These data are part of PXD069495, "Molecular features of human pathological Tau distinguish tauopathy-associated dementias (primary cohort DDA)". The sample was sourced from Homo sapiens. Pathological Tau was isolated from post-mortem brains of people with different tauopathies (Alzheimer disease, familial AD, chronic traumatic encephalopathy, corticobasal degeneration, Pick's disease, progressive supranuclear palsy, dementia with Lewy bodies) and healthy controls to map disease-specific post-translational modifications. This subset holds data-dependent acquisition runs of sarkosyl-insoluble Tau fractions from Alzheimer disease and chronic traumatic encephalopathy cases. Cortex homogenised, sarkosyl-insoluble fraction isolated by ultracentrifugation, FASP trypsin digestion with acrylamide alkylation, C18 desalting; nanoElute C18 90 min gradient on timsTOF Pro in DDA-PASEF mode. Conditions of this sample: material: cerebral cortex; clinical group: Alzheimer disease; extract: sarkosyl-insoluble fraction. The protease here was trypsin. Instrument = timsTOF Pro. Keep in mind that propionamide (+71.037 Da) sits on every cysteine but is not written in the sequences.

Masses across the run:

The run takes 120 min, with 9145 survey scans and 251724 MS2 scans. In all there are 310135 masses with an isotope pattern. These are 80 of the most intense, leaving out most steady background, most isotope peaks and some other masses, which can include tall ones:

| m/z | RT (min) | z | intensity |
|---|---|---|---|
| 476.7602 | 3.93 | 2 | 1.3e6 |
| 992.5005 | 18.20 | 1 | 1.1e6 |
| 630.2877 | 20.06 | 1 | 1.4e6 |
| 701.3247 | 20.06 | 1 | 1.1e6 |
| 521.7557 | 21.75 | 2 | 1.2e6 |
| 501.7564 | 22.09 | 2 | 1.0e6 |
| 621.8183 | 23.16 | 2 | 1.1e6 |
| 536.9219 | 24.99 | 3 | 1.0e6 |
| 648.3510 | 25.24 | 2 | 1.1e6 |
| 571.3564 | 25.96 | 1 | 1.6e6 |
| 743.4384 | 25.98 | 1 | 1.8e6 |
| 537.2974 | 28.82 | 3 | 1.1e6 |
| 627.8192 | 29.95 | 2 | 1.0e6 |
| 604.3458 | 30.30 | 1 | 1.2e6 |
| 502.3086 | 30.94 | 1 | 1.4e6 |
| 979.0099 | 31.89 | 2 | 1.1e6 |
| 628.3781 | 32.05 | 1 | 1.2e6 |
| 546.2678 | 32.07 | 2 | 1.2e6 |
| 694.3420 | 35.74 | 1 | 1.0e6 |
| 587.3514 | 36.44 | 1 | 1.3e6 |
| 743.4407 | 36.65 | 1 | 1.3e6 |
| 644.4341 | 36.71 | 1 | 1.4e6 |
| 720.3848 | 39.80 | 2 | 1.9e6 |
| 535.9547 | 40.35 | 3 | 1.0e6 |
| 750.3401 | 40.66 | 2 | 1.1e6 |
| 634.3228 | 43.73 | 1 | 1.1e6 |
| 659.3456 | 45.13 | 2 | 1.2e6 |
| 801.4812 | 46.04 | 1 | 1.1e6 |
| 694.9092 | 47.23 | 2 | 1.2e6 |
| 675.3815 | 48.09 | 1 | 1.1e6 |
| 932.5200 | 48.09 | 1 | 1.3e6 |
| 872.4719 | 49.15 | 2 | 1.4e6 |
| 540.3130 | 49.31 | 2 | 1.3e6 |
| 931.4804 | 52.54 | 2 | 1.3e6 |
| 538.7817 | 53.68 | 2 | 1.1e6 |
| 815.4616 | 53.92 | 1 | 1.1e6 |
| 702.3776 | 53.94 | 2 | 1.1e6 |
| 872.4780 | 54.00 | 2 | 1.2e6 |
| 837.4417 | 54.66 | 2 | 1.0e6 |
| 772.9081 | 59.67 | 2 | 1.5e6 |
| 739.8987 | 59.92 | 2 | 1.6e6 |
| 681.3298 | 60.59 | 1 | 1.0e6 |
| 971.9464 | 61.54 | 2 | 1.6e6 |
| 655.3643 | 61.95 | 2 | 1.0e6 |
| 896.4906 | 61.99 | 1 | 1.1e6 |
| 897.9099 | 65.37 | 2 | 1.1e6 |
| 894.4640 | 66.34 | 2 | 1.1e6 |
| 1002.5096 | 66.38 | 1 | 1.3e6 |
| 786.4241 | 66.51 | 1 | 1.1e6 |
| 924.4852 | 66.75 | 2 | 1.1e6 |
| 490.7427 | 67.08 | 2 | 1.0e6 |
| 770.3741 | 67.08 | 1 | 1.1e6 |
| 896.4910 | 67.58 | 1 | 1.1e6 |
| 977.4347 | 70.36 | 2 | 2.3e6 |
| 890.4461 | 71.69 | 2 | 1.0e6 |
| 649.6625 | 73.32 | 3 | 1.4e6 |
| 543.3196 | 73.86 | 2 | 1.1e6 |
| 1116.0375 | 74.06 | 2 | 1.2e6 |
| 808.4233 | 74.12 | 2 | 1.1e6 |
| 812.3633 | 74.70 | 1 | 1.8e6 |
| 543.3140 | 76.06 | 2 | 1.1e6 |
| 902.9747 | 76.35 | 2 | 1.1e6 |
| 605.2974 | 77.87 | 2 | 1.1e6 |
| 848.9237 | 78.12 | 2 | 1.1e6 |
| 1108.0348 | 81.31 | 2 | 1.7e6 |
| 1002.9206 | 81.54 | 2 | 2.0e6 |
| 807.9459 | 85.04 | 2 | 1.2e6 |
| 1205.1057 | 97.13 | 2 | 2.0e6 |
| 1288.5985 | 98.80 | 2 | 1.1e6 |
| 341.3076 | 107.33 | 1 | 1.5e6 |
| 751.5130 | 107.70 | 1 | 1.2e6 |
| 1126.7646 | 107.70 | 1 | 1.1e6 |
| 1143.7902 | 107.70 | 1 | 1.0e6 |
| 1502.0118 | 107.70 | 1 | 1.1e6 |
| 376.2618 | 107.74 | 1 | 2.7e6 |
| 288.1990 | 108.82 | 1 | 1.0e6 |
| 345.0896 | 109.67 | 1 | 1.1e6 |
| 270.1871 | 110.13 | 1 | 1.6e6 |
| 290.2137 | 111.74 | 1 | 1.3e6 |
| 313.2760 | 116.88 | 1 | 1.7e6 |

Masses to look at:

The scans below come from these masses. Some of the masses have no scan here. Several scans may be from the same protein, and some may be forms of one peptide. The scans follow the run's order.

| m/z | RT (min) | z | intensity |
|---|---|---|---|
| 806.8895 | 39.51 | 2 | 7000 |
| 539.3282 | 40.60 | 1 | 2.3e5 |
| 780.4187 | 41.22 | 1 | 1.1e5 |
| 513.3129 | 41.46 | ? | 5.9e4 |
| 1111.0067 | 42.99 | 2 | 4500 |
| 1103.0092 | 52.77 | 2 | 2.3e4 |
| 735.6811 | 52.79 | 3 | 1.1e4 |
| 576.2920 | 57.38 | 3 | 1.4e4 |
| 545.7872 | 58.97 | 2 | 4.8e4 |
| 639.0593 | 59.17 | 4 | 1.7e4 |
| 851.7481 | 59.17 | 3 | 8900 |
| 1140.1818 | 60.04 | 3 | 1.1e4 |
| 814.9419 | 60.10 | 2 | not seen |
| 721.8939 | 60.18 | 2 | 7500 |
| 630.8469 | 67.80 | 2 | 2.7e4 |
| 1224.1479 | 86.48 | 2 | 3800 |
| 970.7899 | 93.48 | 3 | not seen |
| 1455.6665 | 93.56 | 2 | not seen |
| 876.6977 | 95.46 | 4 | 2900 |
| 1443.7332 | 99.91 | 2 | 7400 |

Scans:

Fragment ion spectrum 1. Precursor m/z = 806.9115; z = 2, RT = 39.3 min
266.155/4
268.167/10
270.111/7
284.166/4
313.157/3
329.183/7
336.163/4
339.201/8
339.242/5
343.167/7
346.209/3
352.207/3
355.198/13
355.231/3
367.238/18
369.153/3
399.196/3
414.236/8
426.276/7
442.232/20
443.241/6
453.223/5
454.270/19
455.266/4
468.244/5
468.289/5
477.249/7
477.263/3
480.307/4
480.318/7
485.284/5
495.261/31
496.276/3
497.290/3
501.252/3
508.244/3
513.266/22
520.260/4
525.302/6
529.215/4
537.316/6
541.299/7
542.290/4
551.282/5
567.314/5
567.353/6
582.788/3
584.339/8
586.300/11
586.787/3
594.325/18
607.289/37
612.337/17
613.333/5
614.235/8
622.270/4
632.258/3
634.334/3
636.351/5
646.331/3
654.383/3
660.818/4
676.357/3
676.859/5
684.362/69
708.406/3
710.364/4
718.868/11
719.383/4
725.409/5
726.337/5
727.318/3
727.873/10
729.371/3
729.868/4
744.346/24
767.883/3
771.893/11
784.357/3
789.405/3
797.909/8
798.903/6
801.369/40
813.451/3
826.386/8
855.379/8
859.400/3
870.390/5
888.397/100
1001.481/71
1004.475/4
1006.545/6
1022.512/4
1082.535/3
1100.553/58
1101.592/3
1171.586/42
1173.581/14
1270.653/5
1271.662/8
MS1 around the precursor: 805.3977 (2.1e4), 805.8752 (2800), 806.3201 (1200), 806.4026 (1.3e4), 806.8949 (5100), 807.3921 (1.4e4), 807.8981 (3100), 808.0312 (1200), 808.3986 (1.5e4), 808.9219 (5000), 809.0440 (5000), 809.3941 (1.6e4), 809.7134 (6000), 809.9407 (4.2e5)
Sequence: ASSPVAVLSGHSCAQK
Certainty: near certain, 99%
Lower-ranked matches: none
Peak annotations:
| m/z | ion |
|---|---|
| 888.397 | y(8) |
| 1001.481 | y(9) |
| 684.362 | y(13)++ |
| 1100.553 | y(10) |
| 1171.586 | y(11) |
| 801.369 | y(7) |
| 607.289 | y(5) |
| 495.261 | b(6)-H2O |
| 744.346 | y(6) |
| 513.266 | b(6) |
| 442.232 | b(5) |
| 367.238 | int. PVAV |
| 594.325 | b(7)-H2O |
| 612.337 | b(7) |
| 355.198 | int. SPVA |
| 586.300 | y(11)++ |
| 718.868 | y(14)-H2O++ |
| 268.167 | int. PVA |
| 727.873 | y(14)++ |
| 584.339 | a(7) |
| 1271.662 | y(12) isotope |
| 797.909 | prec-H2O++ |
| 414.236 | a(5) |
| 329.183 | y(3)-NH3 |
| 480.318 | int. PVAVL |
| 343.167 | b(4) |
| 567.353 | int. PVAVLS |
| 1006.545 | b(11) |
| 1270.653 | y(12) |
| 725.409 | b(8) |
| 726.337 | y(6)-H2O |
| 870.390 | y(8)-H2O |
| 520.260 | y(4) |
| 660.818 | b(14)-H2O++ |
| 346.209 | y(3) |
| 1082.535 | y(10)-H2O |
| 501.252 | y(9)++ |
| 727.318 | y(6)-NH3 |
| 369.153 | int. SGHS |

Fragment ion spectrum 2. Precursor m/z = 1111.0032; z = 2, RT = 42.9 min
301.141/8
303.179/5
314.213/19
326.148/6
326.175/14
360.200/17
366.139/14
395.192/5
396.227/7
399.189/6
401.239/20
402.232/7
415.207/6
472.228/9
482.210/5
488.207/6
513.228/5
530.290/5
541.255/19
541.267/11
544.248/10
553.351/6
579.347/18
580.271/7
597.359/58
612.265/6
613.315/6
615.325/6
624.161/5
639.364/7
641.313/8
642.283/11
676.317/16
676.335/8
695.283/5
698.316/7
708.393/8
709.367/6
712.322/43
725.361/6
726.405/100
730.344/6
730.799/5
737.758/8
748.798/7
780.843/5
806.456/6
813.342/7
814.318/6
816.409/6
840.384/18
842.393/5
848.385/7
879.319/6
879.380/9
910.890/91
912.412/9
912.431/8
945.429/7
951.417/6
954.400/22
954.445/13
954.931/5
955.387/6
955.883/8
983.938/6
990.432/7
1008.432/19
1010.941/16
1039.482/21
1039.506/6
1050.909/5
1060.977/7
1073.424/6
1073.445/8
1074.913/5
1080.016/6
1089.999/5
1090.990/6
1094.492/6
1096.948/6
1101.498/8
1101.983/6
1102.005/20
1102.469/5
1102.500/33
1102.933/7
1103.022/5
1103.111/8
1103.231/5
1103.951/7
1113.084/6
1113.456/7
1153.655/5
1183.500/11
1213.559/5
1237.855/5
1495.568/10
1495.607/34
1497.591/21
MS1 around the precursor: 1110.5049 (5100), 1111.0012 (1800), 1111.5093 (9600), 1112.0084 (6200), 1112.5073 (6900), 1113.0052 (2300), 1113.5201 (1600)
Sequence: TVLSPVEPSCEGM[+15.9949]QCAAGQR
Certainty: near certain, 99%
Lower-ranked matches: none
Peak annotations:
| m/z | ion |
|---|---|
| 726.405 | b(7) |
| 910.890 | y(16)++ |
| 597.359 | b(6) |
| 1495.607 | y(13) |
| 1102.500 | prec-NH3++ |
| 954.400 | y(17)++ |
| 401.239 | b(4) |
| 1102.005 | prec-H2O++ |
| 314.213 | b(3) |
| 1008.432 | y(9) |
| 579.347 | b(6)-H2O |
| 360.200 | y(3) |
| 1010.941 | y(18)++ |
| 676.317 | y(6) |
| 708.393 | b(7)-H2O |
| 951.417 | y(8) |
| 303.179 | y(2) |
| 1213.559 | b(11) |

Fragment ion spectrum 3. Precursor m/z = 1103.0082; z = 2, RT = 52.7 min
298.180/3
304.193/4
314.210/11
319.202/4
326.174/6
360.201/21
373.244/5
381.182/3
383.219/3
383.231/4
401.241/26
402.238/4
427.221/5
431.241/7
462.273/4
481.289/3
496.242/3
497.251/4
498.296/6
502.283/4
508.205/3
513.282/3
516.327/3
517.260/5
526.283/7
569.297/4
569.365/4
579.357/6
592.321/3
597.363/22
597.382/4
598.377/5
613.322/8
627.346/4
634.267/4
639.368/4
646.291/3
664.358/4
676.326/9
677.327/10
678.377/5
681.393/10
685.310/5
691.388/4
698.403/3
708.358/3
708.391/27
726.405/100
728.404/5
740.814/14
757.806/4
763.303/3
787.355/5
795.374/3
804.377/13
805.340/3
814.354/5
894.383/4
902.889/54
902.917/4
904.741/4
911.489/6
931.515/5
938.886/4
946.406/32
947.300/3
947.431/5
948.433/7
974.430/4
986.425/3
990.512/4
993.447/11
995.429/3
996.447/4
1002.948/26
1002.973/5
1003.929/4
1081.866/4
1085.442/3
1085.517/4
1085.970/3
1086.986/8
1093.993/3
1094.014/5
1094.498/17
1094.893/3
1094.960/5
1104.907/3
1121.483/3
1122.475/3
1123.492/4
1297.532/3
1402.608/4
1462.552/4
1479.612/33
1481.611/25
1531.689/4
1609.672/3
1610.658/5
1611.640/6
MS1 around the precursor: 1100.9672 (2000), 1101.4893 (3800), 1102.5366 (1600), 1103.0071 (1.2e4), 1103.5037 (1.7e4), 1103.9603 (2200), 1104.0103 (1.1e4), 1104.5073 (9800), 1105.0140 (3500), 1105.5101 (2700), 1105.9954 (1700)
Compared with scan 2, the neutral mass is about 15.99 Da lighter. Shared peaks include that scan's b(3), b(4), b(6), b(7), y(3) and y(6). Moved by the same mass, divided by the ion's charge: that scan's y(13) to 1479.612, y(16)++ to 902.889, y(17)++ to 946.406, y(18)++ to 1002.948.
Sequence: TVLSPVEPSCEGMQCAAGQR
Certainty: near certain, 99%
Lower-ranked matches: none
Peak annotations:
| m/z | ion |
|---|---|
| 726.405 | b(7) |
| 902.889 | y(16)++ |
| 1479.612 | y(13) |
| 946.406 | y(17)++ |
| 708.391 | b(7)-H2O |
| 401.241 | b(4) |
| 1002.948 | y(18)++ |
| 597.363 | b(6) |
| 360.201 | y(3) |
| 1094.498 | prec-NH3++ |
| 804.377 | y(7) |
| 314.210 | b(3) |
| 676.326 | y(6) |
| 431.241 | y(4) |
| 326.174 | int. PVE |
| 498.296 | b(5) |
| 579.357 | b(6)-H2O |
| 373.244 | a(4) |
| 787.355 | y(7)-NH3 |
| 894.383 | y(16)-NH3++ |
| 569.365 | a(6) |
| 383.231 | b(4)-H2O |
| 1121.483 | y(10) |
| 1093.993 | prec-H2O++ |

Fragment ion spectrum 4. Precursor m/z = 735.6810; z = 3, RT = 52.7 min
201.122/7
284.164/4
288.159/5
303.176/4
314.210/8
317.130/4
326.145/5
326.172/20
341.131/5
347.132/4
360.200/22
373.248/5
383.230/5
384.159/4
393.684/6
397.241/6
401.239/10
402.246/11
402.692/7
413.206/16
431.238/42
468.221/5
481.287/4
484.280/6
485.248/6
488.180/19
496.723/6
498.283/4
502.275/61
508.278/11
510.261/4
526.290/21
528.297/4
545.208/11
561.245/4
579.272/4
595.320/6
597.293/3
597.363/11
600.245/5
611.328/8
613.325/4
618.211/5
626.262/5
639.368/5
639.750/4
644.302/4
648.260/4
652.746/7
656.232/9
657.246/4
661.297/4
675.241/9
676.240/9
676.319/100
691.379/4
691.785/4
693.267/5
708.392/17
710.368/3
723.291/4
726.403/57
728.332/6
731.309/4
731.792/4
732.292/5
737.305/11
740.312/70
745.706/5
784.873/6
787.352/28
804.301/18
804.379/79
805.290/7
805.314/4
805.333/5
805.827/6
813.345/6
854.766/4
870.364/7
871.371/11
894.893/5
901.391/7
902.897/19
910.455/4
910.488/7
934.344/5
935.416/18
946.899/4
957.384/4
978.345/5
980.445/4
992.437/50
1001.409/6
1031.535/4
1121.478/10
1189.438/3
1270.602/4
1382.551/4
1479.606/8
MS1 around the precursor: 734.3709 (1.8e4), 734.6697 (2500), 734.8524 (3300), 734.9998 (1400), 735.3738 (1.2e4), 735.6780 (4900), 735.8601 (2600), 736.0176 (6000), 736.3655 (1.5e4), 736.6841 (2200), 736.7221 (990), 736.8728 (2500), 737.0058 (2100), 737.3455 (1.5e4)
The same neutral mass as scan 3, in a different charge state and at about the same time. Shared peaks include scan 3's b(7), y(3), y(4), y(6), y(7), y(10), y(13) and y(16)++.
Sequence: TVLSPVEPSCEGMQCAAGQR
Certainty: near certain, 99%
Lower-ranked matches: none
Peak annotations:
| m/z | ion |
|---|---|
| 676.319 | y(6) |
| 804.379 | y(7) |
| 740.312 | y(13)++ |
| 502.275 | y(5) |
| 726.403 | b(7) |
| 992.437 | y(9) |
| 431.238 | y(4) |
| 787.352 | y(7)-NH3 |
| 360.200 | y(3) |
| 326.172 | int. PVE |
| 902.897 | y(16)++ |
| 488.180 | int. EPSC |
| 935.416 | y(8) |
| 708.392 | b(7)-H2O |
| 413.206 | int. SPVE |
| 597.363 | b(6) |
| 1121.478 | y(10) |
| 401.239 | b(4) |
| 676.240 | int. PSCEGM |
| 314.210 | b(3) |
| 1479.606 | y(13) |
| 910.488 | b(9) |
| 402.692 | y(7)++ |
| 201.122 | b(2) |
| 485.248 | y(5)-NH3 |
| 496.723 | y(9)++ |
| 373.248 | a(4) |
| 383.230 | b(4)-H2O |
| 732.292 | y(13)-NH3++ isotope |
| 468.221 | y(8)++ |
| 639.750 | y(11)-NH3++ |
| 303.176 | y(2) |
| 561.245 | y(10)++ |
| 1382.551 | y(12) |
| 731.792 | y(13)-NH3++ |
| 731.309 | y(13)-H2O++ |
| 691.785 | y(12)++ |
| 498.283 | b(5) |
| 648.260 | y(11)++ |
| 317.130 | int. GMQ |
| 1270.602 | b(12) |

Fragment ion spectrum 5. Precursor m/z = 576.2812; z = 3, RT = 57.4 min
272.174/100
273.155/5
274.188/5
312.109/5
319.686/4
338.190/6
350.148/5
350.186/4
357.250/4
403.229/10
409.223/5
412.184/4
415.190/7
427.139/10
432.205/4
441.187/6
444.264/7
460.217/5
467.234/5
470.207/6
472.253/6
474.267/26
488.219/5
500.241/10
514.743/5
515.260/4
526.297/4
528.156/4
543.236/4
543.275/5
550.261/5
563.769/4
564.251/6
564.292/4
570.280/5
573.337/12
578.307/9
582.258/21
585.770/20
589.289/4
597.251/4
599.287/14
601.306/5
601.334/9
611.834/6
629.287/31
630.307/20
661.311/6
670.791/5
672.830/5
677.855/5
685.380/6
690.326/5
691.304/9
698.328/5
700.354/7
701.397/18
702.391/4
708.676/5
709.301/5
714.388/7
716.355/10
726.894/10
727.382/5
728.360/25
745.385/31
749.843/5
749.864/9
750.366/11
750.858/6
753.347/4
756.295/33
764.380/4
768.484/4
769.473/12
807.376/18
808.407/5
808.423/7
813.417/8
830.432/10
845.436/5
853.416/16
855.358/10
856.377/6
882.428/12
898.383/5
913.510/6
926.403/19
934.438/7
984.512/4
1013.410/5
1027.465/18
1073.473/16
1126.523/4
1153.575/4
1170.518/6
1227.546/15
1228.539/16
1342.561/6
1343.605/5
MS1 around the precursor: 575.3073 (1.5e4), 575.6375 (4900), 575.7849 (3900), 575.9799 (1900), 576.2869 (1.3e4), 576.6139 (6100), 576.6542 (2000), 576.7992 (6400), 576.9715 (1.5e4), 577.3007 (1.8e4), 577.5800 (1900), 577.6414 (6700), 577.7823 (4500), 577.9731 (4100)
Sequence: LDGPFAVCHDTLDPR
Certainty: near certain, 99%
Lower-ranked matches: none
Peak annotations:
| m/z | ion |
|---|---|
| 272.174 | y(2) |
| 1027.465 | y(8) |
| 807.376 | y(14)++ |
| 1228.539 | b(11) isotope |
| 853.416 | y(7) |
| 1227.546 | b(11) |
| 599.287 | y(10)++ |
| 750.366 | y(13)++ isotope |
| 427.139 | int. CHD |
| 500.241 | y(13)+++ |
| 716.355 | y(6) |
| 749.864 | y(13)++ |
| 601.334 | y(5) |
| 700.354 | b(7) |
| 601.306 | b(6) |
| 570.280 | prec-H2O+++ |
| 672.830 | y(11)++ |
| 1126.523 | y(9) |
| 563.769 | y(9)++ |

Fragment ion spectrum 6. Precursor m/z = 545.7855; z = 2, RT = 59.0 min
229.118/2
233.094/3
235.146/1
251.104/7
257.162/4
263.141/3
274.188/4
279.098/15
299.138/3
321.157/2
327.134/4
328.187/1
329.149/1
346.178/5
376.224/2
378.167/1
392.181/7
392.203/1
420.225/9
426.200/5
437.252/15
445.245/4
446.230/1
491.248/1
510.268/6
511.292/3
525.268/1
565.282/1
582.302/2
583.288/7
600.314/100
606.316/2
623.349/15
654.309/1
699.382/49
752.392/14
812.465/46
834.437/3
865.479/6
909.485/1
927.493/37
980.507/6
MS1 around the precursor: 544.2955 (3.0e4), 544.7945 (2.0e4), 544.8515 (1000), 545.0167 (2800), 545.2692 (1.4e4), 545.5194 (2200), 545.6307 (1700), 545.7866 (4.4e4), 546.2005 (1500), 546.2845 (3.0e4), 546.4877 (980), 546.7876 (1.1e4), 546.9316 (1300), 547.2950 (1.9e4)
Sequence: YDLVYYVR
Certainty: near certain, 99%
Lower-ranked matches: none
Peak annotations:
| m/z | ion |
|---|---|
| 600.314 | y(4) |
| 699.382 | y(5) |
| 812.465 | y(6) |
| 927.493 | y(7) |
| 279.098 | b(2) |
| 437.252 | y(3) |
| 420.225 | y(3)-NH3 |
| 251.104 | a(2) |
| 583.288 | y(4)-NH3 |
| 392.181 | b(3) |
| 426.200 | int. VYY |
| 327.134 | int. YY |
| 257.162 | y(2)-NH3 |
| 274.188 | y(2) |
| 299.138 | int. YY-CO |
| 263.141 | int. VY |
| 229.118 | int. DL |
| 582.302 | y(4)-H2O |
| 376.224 | int. LVY |
| 328.187 | int. DLV |
| 235.146 | int. VY-CO |
| 491.248 | b(4) |
| 909.485 | y(7)-H2O |
| 525.268 | int. VYYV |
| 654.309 | b(5) |

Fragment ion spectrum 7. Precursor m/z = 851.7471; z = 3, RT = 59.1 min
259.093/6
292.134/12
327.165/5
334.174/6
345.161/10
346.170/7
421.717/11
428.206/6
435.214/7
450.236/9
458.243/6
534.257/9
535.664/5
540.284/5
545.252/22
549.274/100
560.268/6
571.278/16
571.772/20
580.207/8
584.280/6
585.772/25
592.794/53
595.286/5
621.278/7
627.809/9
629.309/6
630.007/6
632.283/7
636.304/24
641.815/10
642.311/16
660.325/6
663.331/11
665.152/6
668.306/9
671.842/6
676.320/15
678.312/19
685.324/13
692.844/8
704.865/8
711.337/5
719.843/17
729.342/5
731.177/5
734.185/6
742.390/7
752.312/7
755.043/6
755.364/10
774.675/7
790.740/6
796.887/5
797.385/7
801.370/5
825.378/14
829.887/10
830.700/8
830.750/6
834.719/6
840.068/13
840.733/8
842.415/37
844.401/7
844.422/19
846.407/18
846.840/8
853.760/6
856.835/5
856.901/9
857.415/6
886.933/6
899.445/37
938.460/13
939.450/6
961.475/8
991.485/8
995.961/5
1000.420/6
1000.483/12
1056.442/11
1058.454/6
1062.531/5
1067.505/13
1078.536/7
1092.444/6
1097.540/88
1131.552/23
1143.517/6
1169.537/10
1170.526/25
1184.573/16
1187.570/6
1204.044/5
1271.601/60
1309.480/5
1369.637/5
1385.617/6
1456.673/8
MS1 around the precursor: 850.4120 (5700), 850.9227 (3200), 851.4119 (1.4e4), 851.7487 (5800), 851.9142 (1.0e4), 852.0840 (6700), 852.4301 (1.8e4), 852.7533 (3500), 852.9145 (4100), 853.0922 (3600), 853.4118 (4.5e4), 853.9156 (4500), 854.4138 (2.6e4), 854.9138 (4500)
Sequence: YQKEEFCGLLSSPTGPLSSCHK
Certainty: near certain, 99%
Lower-ranked matches: none
Peak annotations:
| m/z | ion |
|---|---|
| 549.274 | b(4) |
| 1097.540 | y(10) |
| 1271.601 | y(12) |
| 592.794 | y(11)++ |
| 842.415 | y(7) |
| 899.445 | y(8) |
| 636.304 | y(12)++ |
| 1131.552 | y(20)++ |
| 545.252 | y(4) |
| 678.312 | b(5) |
| 719.843 | b(12)-H2O++ |
| 1184.573 | y(11) |
| 676.320 | b(11)-H2O++ |
| 825.378 | b(6) |
| 685.324 | b(11)++ |
| 1067.505 | y(19)++ |
| 938.460 | y(17)++ |
| 1000.483 | y(9) |
| 292.134 | b(2) |
| 421.717 | y(7)++ |
| 1056.442 | b(8) |
| 345.161 | int. CGL |
| 1169.537 | b(9) |
| 641.815 | b(10)++ |
| 534.257 | int. KEEF |
| 580.207 | int. EEFC |
| 961.475 | b(17)++ |
| 1456.673 | b(12) |
| 692.844 | y(13)++ |
| 797.385 | a(6) |
| 632.283 | y(5) |
| 458.243 | int. CGLL |
| 259.093 | int. EE |
| 584.280 | y(11)-NH3++ |
| 1204.044 | b(21)++ |
| 1369.637 | b(11) |

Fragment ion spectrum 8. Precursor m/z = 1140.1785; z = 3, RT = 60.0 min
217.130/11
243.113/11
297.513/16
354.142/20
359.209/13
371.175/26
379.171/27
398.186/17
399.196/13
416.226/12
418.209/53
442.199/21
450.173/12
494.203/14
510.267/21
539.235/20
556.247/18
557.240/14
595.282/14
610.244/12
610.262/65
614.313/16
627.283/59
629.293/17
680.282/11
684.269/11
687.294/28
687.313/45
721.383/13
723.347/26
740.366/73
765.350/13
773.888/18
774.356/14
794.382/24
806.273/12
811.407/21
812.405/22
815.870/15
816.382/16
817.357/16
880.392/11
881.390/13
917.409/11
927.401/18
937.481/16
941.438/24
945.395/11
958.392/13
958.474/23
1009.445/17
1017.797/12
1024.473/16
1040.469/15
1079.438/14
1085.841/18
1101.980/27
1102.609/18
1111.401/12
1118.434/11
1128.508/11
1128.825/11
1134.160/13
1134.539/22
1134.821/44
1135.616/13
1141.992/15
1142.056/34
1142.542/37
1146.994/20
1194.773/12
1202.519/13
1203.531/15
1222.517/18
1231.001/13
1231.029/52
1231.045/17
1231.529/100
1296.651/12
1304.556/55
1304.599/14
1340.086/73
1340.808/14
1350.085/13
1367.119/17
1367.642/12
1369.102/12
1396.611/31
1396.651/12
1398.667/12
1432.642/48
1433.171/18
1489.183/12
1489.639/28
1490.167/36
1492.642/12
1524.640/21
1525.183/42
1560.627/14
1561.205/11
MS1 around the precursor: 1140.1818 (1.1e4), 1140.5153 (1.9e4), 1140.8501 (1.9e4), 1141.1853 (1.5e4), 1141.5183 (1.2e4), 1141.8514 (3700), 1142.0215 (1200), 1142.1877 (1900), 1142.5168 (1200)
Sequence: GGGQAANALAFGNSWQEETRPGCGATEPGDCPK
Certainty: near certain, 99%
Lower-ranked matches: none
Peak annotations:
| m/z | ion |
|---|---|
| 1231.529 | y(22)++ isotope |
| 1340.086 | y(24)++ |
| 740.366 | b(9) |
| 610.262 | y(11)++ |
| 627.283 | b(8) |
| 1304.556 | y(23)++ |
| 418.209 | y(3) |
| 1231.029 | y(22)++ |
| 687.313 | y(6) |
| 1396.611 | y(25)++ |
| 687.294 | y(13)++ |
| 1101.980 | y(19)++ |
| 723.347 | b(9)-NH3 |
| 371.175 | b(5) |
| 794.382 | b(10)-NH3 |
| 941.438 | b(11)-NH3 |
| 958.474 | b(11) |
| 812.405 | b(10) isotope |
| 811.407 | b(10) |
| 442.199 | b(6) |
| 354.142 | b(5)-NH3 |
| 1222.517 | y(22)-NH3++ |
| 556.247 | b(7) |
| 815.870 | y(15)++ |
| 1134.160 | prec-H2O+++ |
| 1202.519 | y(21)++ |
| 765.350 | y(14)++ |
| 1489.183 | y(27)++ |
| 1492.642 | b(30)-NH3++ |
| 880.392 | y(16)++ |
| 917.409 | y(8) |

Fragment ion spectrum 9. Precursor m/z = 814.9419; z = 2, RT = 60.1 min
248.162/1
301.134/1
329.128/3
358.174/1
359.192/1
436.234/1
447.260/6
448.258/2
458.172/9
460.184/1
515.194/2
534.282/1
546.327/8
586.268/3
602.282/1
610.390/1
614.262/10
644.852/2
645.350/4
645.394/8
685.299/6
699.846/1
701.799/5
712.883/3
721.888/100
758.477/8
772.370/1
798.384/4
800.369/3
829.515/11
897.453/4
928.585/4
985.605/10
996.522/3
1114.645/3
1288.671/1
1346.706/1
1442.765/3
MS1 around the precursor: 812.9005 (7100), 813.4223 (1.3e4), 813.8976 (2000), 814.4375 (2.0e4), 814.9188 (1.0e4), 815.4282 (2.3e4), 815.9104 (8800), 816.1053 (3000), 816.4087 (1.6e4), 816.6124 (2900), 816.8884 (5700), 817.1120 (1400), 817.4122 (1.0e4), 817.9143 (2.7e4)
Sequence: SVPGCEGVALVVAQTK
Certainty: near certain, 99%
Lower-ranked matches: none
Peak annotations:
| m/z | ion |
|---|---|
| 721.888 | y(14)++ |
| 829.515 | y(8) |
| 985.605 | y(10) |
| 614.262 | int. PGCEGV |
| 458.172 | int. PGCE |
| 546.327 | y(5) |
| 645.394 | y(6) |
| 758.477 | y(7) |
| 447.260 | y(4) |
| 928.585 | y(9) |
| 329.128 | int. PGC |
| 1114.645 | y(11) |
| 1442.765 | y(14) |
| 712.883 | y(14)-H2O++ |
| 800.369 | b(8) |
| 515.194 | int. PGCEG |
| 644.852 | y(12)++ |
| 359.192 | y(3)-NH3 |
| 248.162 | y(2) |
| 772.370 | a(8) |
| 460.184 | int. CEGV |

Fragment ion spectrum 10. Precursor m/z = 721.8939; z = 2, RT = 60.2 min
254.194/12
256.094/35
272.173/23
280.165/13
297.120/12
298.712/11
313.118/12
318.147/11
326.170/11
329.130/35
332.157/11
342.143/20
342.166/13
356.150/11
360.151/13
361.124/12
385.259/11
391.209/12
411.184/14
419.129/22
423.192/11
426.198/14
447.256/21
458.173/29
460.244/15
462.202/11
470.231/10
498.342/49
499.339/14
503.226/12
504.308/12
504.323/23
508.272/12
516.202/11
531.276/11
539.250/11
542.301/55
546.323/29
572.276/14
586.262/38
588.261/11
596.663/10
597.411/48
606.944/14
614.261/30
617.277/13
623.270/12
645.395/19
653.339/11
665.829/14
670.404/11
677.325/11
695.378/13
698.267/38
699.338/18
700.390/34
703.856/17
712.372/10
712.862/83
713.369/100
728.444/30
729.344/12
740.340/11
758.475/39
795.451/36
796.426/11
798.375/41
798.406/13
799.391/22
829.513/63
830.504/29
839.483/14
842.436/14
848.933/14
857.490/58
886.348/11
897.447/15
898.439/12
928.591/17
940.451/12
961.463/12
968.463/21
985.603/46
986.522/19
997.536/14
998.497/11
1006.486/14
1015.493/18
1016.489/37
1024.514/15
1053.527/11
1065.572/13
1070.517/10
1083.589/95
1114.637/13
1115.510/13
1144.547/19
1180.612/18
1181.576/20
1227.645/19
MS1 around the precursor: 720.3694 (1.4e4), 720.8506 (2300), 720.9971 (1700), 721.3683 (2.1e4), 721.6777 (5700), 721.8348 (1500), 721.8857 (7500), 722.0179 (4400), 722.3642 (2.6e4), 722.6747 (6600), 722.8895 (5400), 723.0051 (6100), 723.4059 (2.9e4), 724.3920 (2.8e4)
Relative to scan 9, this peptide measures about 186.10 Da lighter. The peaks in common include that scan's y(4), y(5), y(6), y(7), y(8), y(9), y(10) and y(11). Shifted by that mass: that scan's b(8) to 614.261 (b(6) here).
Sequence: PGCEGVALVVAQTK
Certainty: near certain, 99%
Lower-ranked matches: none
Peak annotations:
| m/z | ion |
|---|---|
| 713.369 | prec-NH3++ |
| 829.513 | y(8) |
| 985.603 | y(10) |
| 798.375 | b(8) |
| 758.475 | y(7) |
| 586.262 | a(6) |
| 329.130 | b(3) |
| 614.261 | b(6) |
| 546.323 | y(5) |
| 458.173 | b(4) |
| 447.256 | y(4) |
| 645.395 | y(6) |
| 928.591 | y(9) |
| 897.447 | b(9) |
| 1114.637 | y(11) |

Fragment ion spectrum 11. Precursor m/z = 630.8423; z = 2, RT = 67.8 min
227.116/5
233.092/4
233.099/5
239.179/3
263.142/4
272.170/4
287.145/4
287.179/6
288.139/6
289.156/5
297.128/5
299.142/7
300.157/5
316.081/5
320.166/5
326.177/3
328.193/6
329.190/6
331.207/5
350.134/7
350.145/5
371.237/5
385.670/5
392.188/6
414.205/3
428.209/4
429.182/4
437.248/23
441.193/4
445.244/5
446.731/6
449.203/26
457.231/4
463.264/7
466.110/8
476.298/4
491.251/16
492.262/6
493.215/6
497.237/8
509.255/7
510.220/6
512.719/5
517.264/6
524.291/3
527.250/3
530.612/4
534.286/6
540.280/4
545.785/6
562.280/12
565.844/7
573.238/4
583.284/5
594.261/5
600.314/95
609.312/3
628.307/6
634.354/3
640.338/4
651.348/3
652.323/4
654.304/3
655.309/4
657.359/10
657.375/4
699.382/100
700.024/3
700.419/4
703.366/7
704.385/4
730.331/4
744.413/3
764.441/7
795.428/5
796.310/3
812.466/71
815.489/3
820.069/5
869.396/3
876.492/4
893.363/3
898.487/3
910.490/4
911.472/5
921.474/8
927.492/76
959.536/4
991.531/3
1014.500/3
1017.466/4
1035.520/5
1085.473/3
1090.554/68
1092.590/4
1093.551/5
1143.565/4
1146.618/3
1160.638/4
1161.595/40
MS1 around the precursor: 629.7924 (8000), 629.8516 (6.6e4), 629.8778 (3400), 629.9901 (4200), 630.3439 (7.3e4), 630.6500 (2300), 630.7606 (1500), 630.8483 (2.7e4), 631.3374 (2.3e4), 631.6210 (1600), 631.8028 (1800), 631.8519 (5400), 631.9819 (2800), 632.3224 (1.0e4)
Against scan 6, the neutral mass is about 170.11 Da heavier. The peaks in common include scan 6's y(3), y(4), y(5), y(6) and y(7). Moved by the same mass: that scan's b(2) to 449.203 (b(4) here).
Sequence: VAYDLVYYVR
Certainty: near certain, 99%
Lower-ranked matches: none
Peak annotations:
| m/z | ion |
|---|---|
| 699.382 | y(5) |
| 600.314 | y(4) |
| 927.492 | y(7) |
| 812.466 | y(6) |
| 1090.554 | y(8) |
| 1161.595 | y(9) |
| 449.203 | b(4) |
| 437.248 | y(3) |
| 491.251 | int. YDLV |
| 350.134 | int. AYD |
| 545.785 | y(8)++ |
| 583.284 | y(4)-NH3 |

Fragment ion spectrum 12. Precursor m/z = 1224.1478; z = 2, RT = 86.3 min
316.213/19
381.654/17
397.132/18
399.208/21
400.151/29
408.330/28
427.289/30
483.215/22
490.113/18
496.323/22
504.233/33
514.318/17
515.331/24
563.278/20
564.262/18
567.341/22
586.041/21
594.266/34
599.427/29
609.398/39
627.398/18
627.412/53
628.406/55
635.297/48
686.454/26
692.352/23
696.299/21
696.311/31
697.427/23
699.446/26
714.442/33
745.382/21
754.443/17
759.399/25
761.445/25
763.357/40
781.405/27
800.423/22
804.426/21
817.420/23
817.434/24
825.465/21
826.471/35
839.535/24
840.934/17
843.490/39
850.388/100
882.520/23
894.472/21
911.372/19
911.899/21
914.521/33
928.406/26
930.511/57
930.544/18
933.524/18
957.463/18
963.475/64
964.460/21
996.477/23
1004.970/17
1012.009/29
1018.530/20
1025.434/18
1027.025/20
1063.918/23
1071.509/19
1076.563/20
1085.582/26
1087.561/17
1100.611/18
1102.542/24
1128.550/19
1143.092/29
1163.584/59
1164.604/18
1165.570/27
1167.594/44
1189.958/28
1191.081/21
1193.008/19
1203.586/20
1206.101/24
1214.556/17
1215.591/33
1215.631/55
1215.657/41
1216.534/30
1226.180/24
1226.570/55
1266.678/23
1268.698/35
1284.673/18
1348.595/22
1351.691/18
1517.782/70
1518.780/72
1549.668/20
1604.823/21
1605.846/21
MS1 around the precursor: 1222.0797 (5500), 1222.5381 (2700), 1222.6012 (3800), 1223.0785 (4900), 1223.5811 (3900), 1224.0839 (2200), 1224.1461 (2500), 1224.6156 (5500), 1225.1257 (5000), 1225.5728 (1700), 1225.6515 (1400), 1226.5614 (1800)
Sequence: LLISSLSESPASVSILSQADNTSK
Certainty: near certain, 99%
Lower-ranked matches: none
Peak annotations:
| m/z | ion |
|---|---|
| 850.388 | y(8) |
| 1518.780 | y(15) isotope |
| 1517.782 | y(15) |
| 963.475 | y(9) |
| 1163.584 | y(11) |
| 930.511 | b(9) |
| 1215.631 | prec-NH3++ |
| 627.412 | b(6) |
| 635.297 | y(6) |
| 1167.594 | y(23)++ |
| 763.357 | y(7) |
| 609.398 | b(6)-H2O |
| 843.490 | b(8) |
| 714.442 | b(7) |
| 427.289 | b(4) |
| 759.399 | y(15)++ |
| 1102.542 | y(22)-NH3++ |
| 1266.678 | b(13)-H2O |
| 825.465 | b(8)-H2O |
| 1604.823 | y(16) |
| 1076.563 | y(10) |
| 564.262 | y(5) |
| 514.318 | b(5) |

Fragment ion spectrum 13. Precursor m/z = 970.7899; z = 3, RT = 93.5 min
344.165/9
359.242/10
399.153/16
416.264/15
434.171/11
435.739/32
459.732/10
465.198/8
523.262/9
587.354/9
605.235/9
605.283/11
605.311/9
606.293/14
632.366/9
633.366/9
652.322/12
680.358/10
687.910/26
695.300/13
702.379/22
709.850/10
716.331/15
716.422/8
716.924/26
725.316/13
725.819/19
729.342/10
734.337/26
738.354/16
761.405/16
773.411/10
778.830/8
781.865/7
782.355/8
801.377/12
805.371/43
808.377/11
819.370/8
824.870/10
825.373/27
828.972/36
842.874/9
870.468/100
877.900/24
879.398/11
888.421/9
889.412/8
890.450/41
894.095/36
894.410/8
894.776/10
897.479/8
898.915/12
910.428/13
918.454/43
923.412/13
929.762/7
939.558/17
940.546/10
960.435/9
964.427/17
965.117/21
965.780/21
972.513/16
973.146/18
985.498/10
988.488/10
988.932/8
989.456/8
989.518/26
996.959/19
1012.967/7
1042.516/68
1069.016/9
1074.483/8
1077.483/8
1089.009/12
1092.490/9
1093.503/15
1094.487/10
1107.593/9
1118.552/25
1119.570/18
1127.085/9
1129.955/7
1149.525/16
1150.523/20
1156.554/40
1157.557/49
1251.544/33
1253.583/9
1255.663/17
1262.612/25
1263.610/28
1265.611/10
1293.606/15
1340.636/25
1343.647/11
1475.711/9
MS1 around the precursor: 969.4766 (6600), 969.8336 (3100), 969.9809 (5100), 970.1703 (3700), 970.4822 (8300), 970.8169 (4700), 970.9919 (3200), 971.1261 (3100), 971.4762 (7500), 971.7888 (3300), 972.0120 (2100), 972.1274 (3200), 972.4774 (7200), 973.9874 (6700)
Sequence: VPSSYAEALCGLCGNFNGDPADDLALR
Certainty: near certain, 99%
Lower-ranked matches: none
Peak annotations:
| m/z | ion |
|---|---|
| 870.468 | y(8) |
| 1042.516 | y(10) |
| 1157.557 | y(11) isotope |
| 918.454 | b(9) |
| 805.371 | b(8) |
| 1156.554 | y(11) |
| 435.739 | y(8)++ |
| 1263.610 | b(12) isotope |
| 734.337 | b(7) |
| 1262.612 | b(12) |
| 702.379 | y(6) |
| 965.117 | prec-NH3+++ |
| 1150.523 | b(11) isotope |
| 996.959 | y(18)++ |
| 1149.525 | b(11) |
| 399.153 | int. DPAD |
| 716.331 | b(7)-H2O |
| 1089.009 | y(20)++ |
| 652.322 | y(12)++ |
| 605.283 | b(6) |
| 985.498 | y(9) |
| 729.342 | y(14)-NH3++ |
| 773.411 | y(7) |
| 359.242 | y(3) |
| 824.870 | y(15)++ |
| 1092.490 | b(10) |
| 587.354 | y(5) |
| 1074.483 | b(10)-H2O |

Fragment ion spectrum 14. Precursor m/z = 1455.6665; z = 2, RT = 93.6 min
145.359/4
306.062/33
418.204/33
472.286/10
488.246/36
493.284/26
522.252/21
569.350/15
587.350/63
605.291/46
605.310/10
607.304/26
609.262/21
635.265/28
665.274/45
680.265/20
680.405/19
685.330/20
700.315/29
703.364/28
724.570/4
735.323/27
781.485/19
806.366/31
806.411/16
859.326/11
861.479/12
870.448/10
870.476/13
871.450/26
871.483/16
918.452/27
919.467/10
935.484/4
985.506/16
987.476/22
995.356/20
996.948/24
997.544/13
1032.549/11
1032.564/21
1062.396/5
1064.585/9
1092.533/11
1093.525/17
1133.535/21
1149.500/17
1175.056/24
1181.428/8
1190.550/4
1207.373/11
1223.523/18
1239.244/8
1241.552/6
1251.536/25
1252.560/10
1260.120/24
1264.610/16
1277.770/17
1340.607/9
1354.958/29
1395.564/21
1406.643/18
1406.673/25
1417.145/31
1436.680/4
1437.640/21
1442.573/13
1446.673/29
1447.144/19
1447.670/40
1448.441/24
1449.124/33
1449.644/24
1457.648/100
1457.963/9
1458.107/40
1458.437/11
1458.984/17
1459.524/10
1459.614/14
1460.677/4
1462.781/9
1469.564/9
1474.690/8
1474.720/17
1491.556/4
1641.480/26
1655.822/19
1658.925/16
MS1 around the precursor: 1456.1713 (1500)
The same neutral mass as scan 13, in a different charge state and at about the same time. Shared peaks include that scan's b(6), b(9), y(5), y(8), y(9) and y(18)++.
Sequence: VPSSYAEALCGLCGNFNGDPADDLALR
Certainty: toss-up, 60%
Lower-ranked matches: none
Peak annotations:
| m/z | ion |
|---|---|
| 1457.648 | y(14)-NH3 |
| 587.350 | y(5) |
| 605.291 | b(6) |
| 1446.673 | prec-H2O++ |
| 635.265 | int. PSSYAE |
| 918.452 | b(9) |
| 996.948 | y(18)++ |
| 1447.144 | prec-NH3++ |
| 985.506 | y(9) |
| 569.350 | y(5)-H2O |
| 870.476 | y(8) |
| 1474.690 | y(14) |
| 1436.680 | b(13) |

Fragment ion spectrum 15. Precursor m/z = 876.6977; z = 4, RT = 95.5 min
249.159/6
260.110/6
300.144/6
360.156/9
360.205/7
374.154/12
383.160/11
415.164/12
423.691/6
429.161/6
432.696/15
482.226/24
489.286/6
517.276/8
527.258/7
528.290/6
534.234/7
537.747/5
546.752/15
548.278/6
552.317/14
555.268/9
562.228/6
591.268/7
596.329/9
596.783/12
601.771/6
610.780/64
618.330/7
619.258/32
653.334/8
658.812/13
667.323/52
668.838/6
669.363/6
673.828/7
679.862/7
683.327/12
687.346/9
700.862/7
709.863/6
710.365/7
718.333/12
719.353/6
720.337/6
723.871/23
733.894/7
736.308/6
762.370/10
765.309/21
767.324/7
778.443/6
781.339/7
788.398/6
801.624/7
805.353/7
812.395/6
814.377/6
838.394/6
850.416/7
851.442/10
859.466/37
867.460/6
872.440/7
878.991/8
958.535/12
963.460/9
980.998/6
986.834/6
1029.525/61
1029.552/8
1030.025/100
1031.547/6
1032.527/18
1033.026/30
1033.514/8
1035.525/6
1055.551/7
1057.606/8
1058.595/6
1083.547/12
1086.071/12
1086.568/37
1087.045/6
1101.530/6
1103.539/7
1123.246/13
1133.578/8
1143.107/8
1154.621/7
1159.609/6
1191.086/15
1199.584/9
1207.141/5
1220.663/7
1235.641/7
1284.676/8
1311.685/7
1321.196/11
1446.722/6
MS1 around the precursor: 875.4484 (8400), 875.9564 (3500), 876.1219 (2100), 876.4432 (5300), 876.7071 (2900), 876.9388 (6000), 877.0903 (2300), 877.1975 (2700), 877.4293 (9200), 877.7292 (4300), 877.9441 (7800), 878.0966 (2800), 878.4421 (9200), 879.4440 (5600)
Sequence: HTTCNHVVEQLLPTSAWGTHYVVPTLASQSR
Certainty: near certain, 99%
Lower-ranked matches: none
Peak annotations:
| m/z | ion |
|---|---|
| 1030.025 | y(19)++ isotope |
| 610.780 | b(10)++ |
| 1029.525 | y(19)++ |
| 667.323 | b(11)++ |
| 859.466 | y(8) |
| 482.226 | b(8)++ |
| 723.871 | b(12)++ |
| 765.309 | b(6) |
| 432.696 | b(7)++ |
| 546.752 | b(9)++ |
| 658.812 | b(11)-NH3++ |
| 958.535 | y(9) |
| 374.154 | b(6)-H2O++ |
| 1086.071 | y(20)++ |
| 383.160 | b(6)++ |
| 851.442 | y(15)++ |
| 963.460 | b(8) |
| 1057.606 | y(10) |
| 1055.551 | y(28)+++ |
| 872.440 | prec-NH3++++ |
| 1311.685 | y(24)-H2O++ |
| 1220.663 | y(11) |
| 601.771 | b(10)-H2O++ |
| 980.998 | y(18)++ |
| 1446.722 | b(12) |
| 548.278 | y(5) |
| 423.691 | b(7)-H2O++ |
| 537.747 | b(9)-H2O++ |

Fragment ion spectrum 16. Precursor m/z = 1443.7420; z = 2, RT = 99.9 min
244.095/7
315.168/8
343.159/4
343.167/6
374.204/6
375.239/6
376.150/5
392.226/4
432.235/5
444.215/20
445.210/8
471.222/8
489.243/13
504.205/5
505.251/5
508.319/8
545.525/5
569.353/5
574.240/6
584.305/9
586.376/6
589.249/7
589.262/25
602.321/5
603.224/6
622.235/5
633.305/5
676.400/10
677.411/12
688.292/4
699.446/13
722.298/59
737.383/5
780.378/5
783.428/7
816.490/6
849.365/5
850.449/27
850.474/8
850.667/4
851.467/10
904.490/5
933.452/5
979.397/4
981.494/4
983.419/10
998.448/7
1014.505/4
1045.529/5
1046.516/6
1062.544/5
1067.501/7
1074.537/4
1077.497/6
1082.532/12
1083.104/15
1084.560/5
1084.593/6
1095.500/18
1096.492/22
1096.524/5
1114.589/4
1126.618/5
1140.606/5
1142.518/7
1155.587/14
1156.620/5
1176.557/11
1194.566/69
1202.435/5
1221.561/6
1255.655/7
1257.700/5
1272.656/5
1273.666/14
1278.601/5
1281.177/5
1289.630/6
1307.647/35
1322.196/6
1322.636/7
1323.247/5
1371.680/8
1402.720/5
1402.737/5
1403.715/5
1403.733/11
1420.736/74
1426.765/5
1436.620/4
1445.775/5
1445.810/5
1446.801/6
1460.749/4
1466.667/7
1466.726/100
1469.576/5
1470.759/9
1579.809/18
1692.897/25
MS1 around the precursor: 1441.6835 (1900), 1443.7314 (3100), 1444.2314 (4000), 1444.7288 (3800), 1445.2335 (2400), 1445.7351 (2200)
Sequence: NEVTYDPYLVLIPDVAAYCPAYVVK
Certainty: near certain, 99%
Lower-ranked matches: none
Peak annotations:
| m/z | ion |
|---|---|
| 1466.726 | y(13) |
| 1420.736 | b(12) |
| 1194.566 | b(10) |
| 722.298 | b(6) |
| 1307.647 | b(11) |
| 850.449 | y(7) |
| 1692.897 | y(15) |
| 589.262 | b(5)-H2O |
| 444.215 | b(4) |
| 1579.809 | y(14) |
| 1095.500 | b(9) |
| 1083.104 | y(19)++ |
| 1155.587 | y(10) |
| 699.446 | int. PYLVLI |
| 1176.557 | b(10)-H2O |
| 676.400 | y(6) |
| 508.319 | y(4) |
| 315.168 | a(3) |
| 244.095 | b(2) |
| 1067.501 | a(9) |
| 1289.630 | b(11)-H2O |
| 1322.196 | y(23)++ |
| 1077.497 | b(9)-H2O |
| 374.204 | int. PYL |
| 376.150 | int. YDP |
| 1403.715 | b(12)-NH3 |
| 1084.560 | y(9) |
| 1272.656 | y(22)++ |
| 1140.606 | y(20)++ |
| 1402.720 | b(12)-H2O |
| 343.159 | b(3) |

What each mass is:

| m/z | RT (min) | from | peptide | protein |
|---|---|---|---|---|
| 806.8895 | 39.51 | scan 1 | ASSPVAVLSGHSCAQK | FCGBP |
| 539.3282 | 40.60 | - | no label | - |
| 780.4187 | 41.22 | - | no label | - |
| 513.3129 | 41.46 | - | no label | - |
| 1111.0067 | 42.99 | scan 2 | TVLSPVEPSCEGM[+15.9949]QCAAGQR | FCGBP |
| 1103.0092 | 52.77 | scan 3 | TVLSPVEPSCEGMQCAAGQR | FCGBP |
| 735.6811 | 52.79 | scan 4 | TVLSPVEPSCEGMQCAAGQR | FCGBP |
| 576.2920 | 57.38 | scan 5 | LDGPFAVCHDTLDPR | FCGBP |
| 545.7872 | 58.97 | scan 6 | YDLVYYVR | FCGBP |
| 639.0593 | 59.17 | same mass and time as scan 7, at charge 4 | YQKEEFCGLLSSPTGPLSSCHK | FCGBP |
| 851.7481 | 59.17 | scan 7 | YQKEEFCGLLSSPTGPLSSCHK | FCGBP |
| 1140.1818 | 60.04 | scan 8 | GGGQAANALAFGNSWQEETRPGCGATEPGDCPK | FCGBP |
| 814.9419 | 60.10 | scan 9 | SVPGCEGVALVVAQTK | FCGBP |
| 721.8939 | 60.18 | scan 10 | PGCEGVALVVAQTK | FCGBP |
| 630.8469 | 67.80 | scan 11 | VAYDLVYYVR | FCGBP |
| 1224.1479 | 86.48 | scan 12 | LLISSLSESPASVSILSQADNTSK | FCGBP |
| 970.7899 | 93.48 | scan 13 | VPSSYAEALCGLCGNFNGDPADDLALR | FCGBP |
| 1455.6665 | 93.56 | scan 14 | VPSSYAEALCGLCGNFNGDPADDLALR (uncertain) | FCGBP, if the peptide is right |
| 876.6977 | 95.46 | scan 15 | HTTCNHVVEQLLPTSAWGTHYVVPTLASQSR | FCGBP |
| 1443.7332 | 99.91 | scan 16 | NEVTYDPYLVLIPDVAAYCPAYVVK | FCGBP |

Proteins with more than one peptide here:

- Scans 1, 2, 3, 4, 5, 6, 7, 8, 9, 10, 11, 12, 13, 15 and 16: 13 peptides of IgGFc-binding protein (FCGBP, Q9Y6R7). These scans cover residues 55-78, 216-262, 325-365, 435-454, 680-694, 991-1050, 1366-1375 and 1455-1476 of its 5405 residues. Scan 14 may belong here too.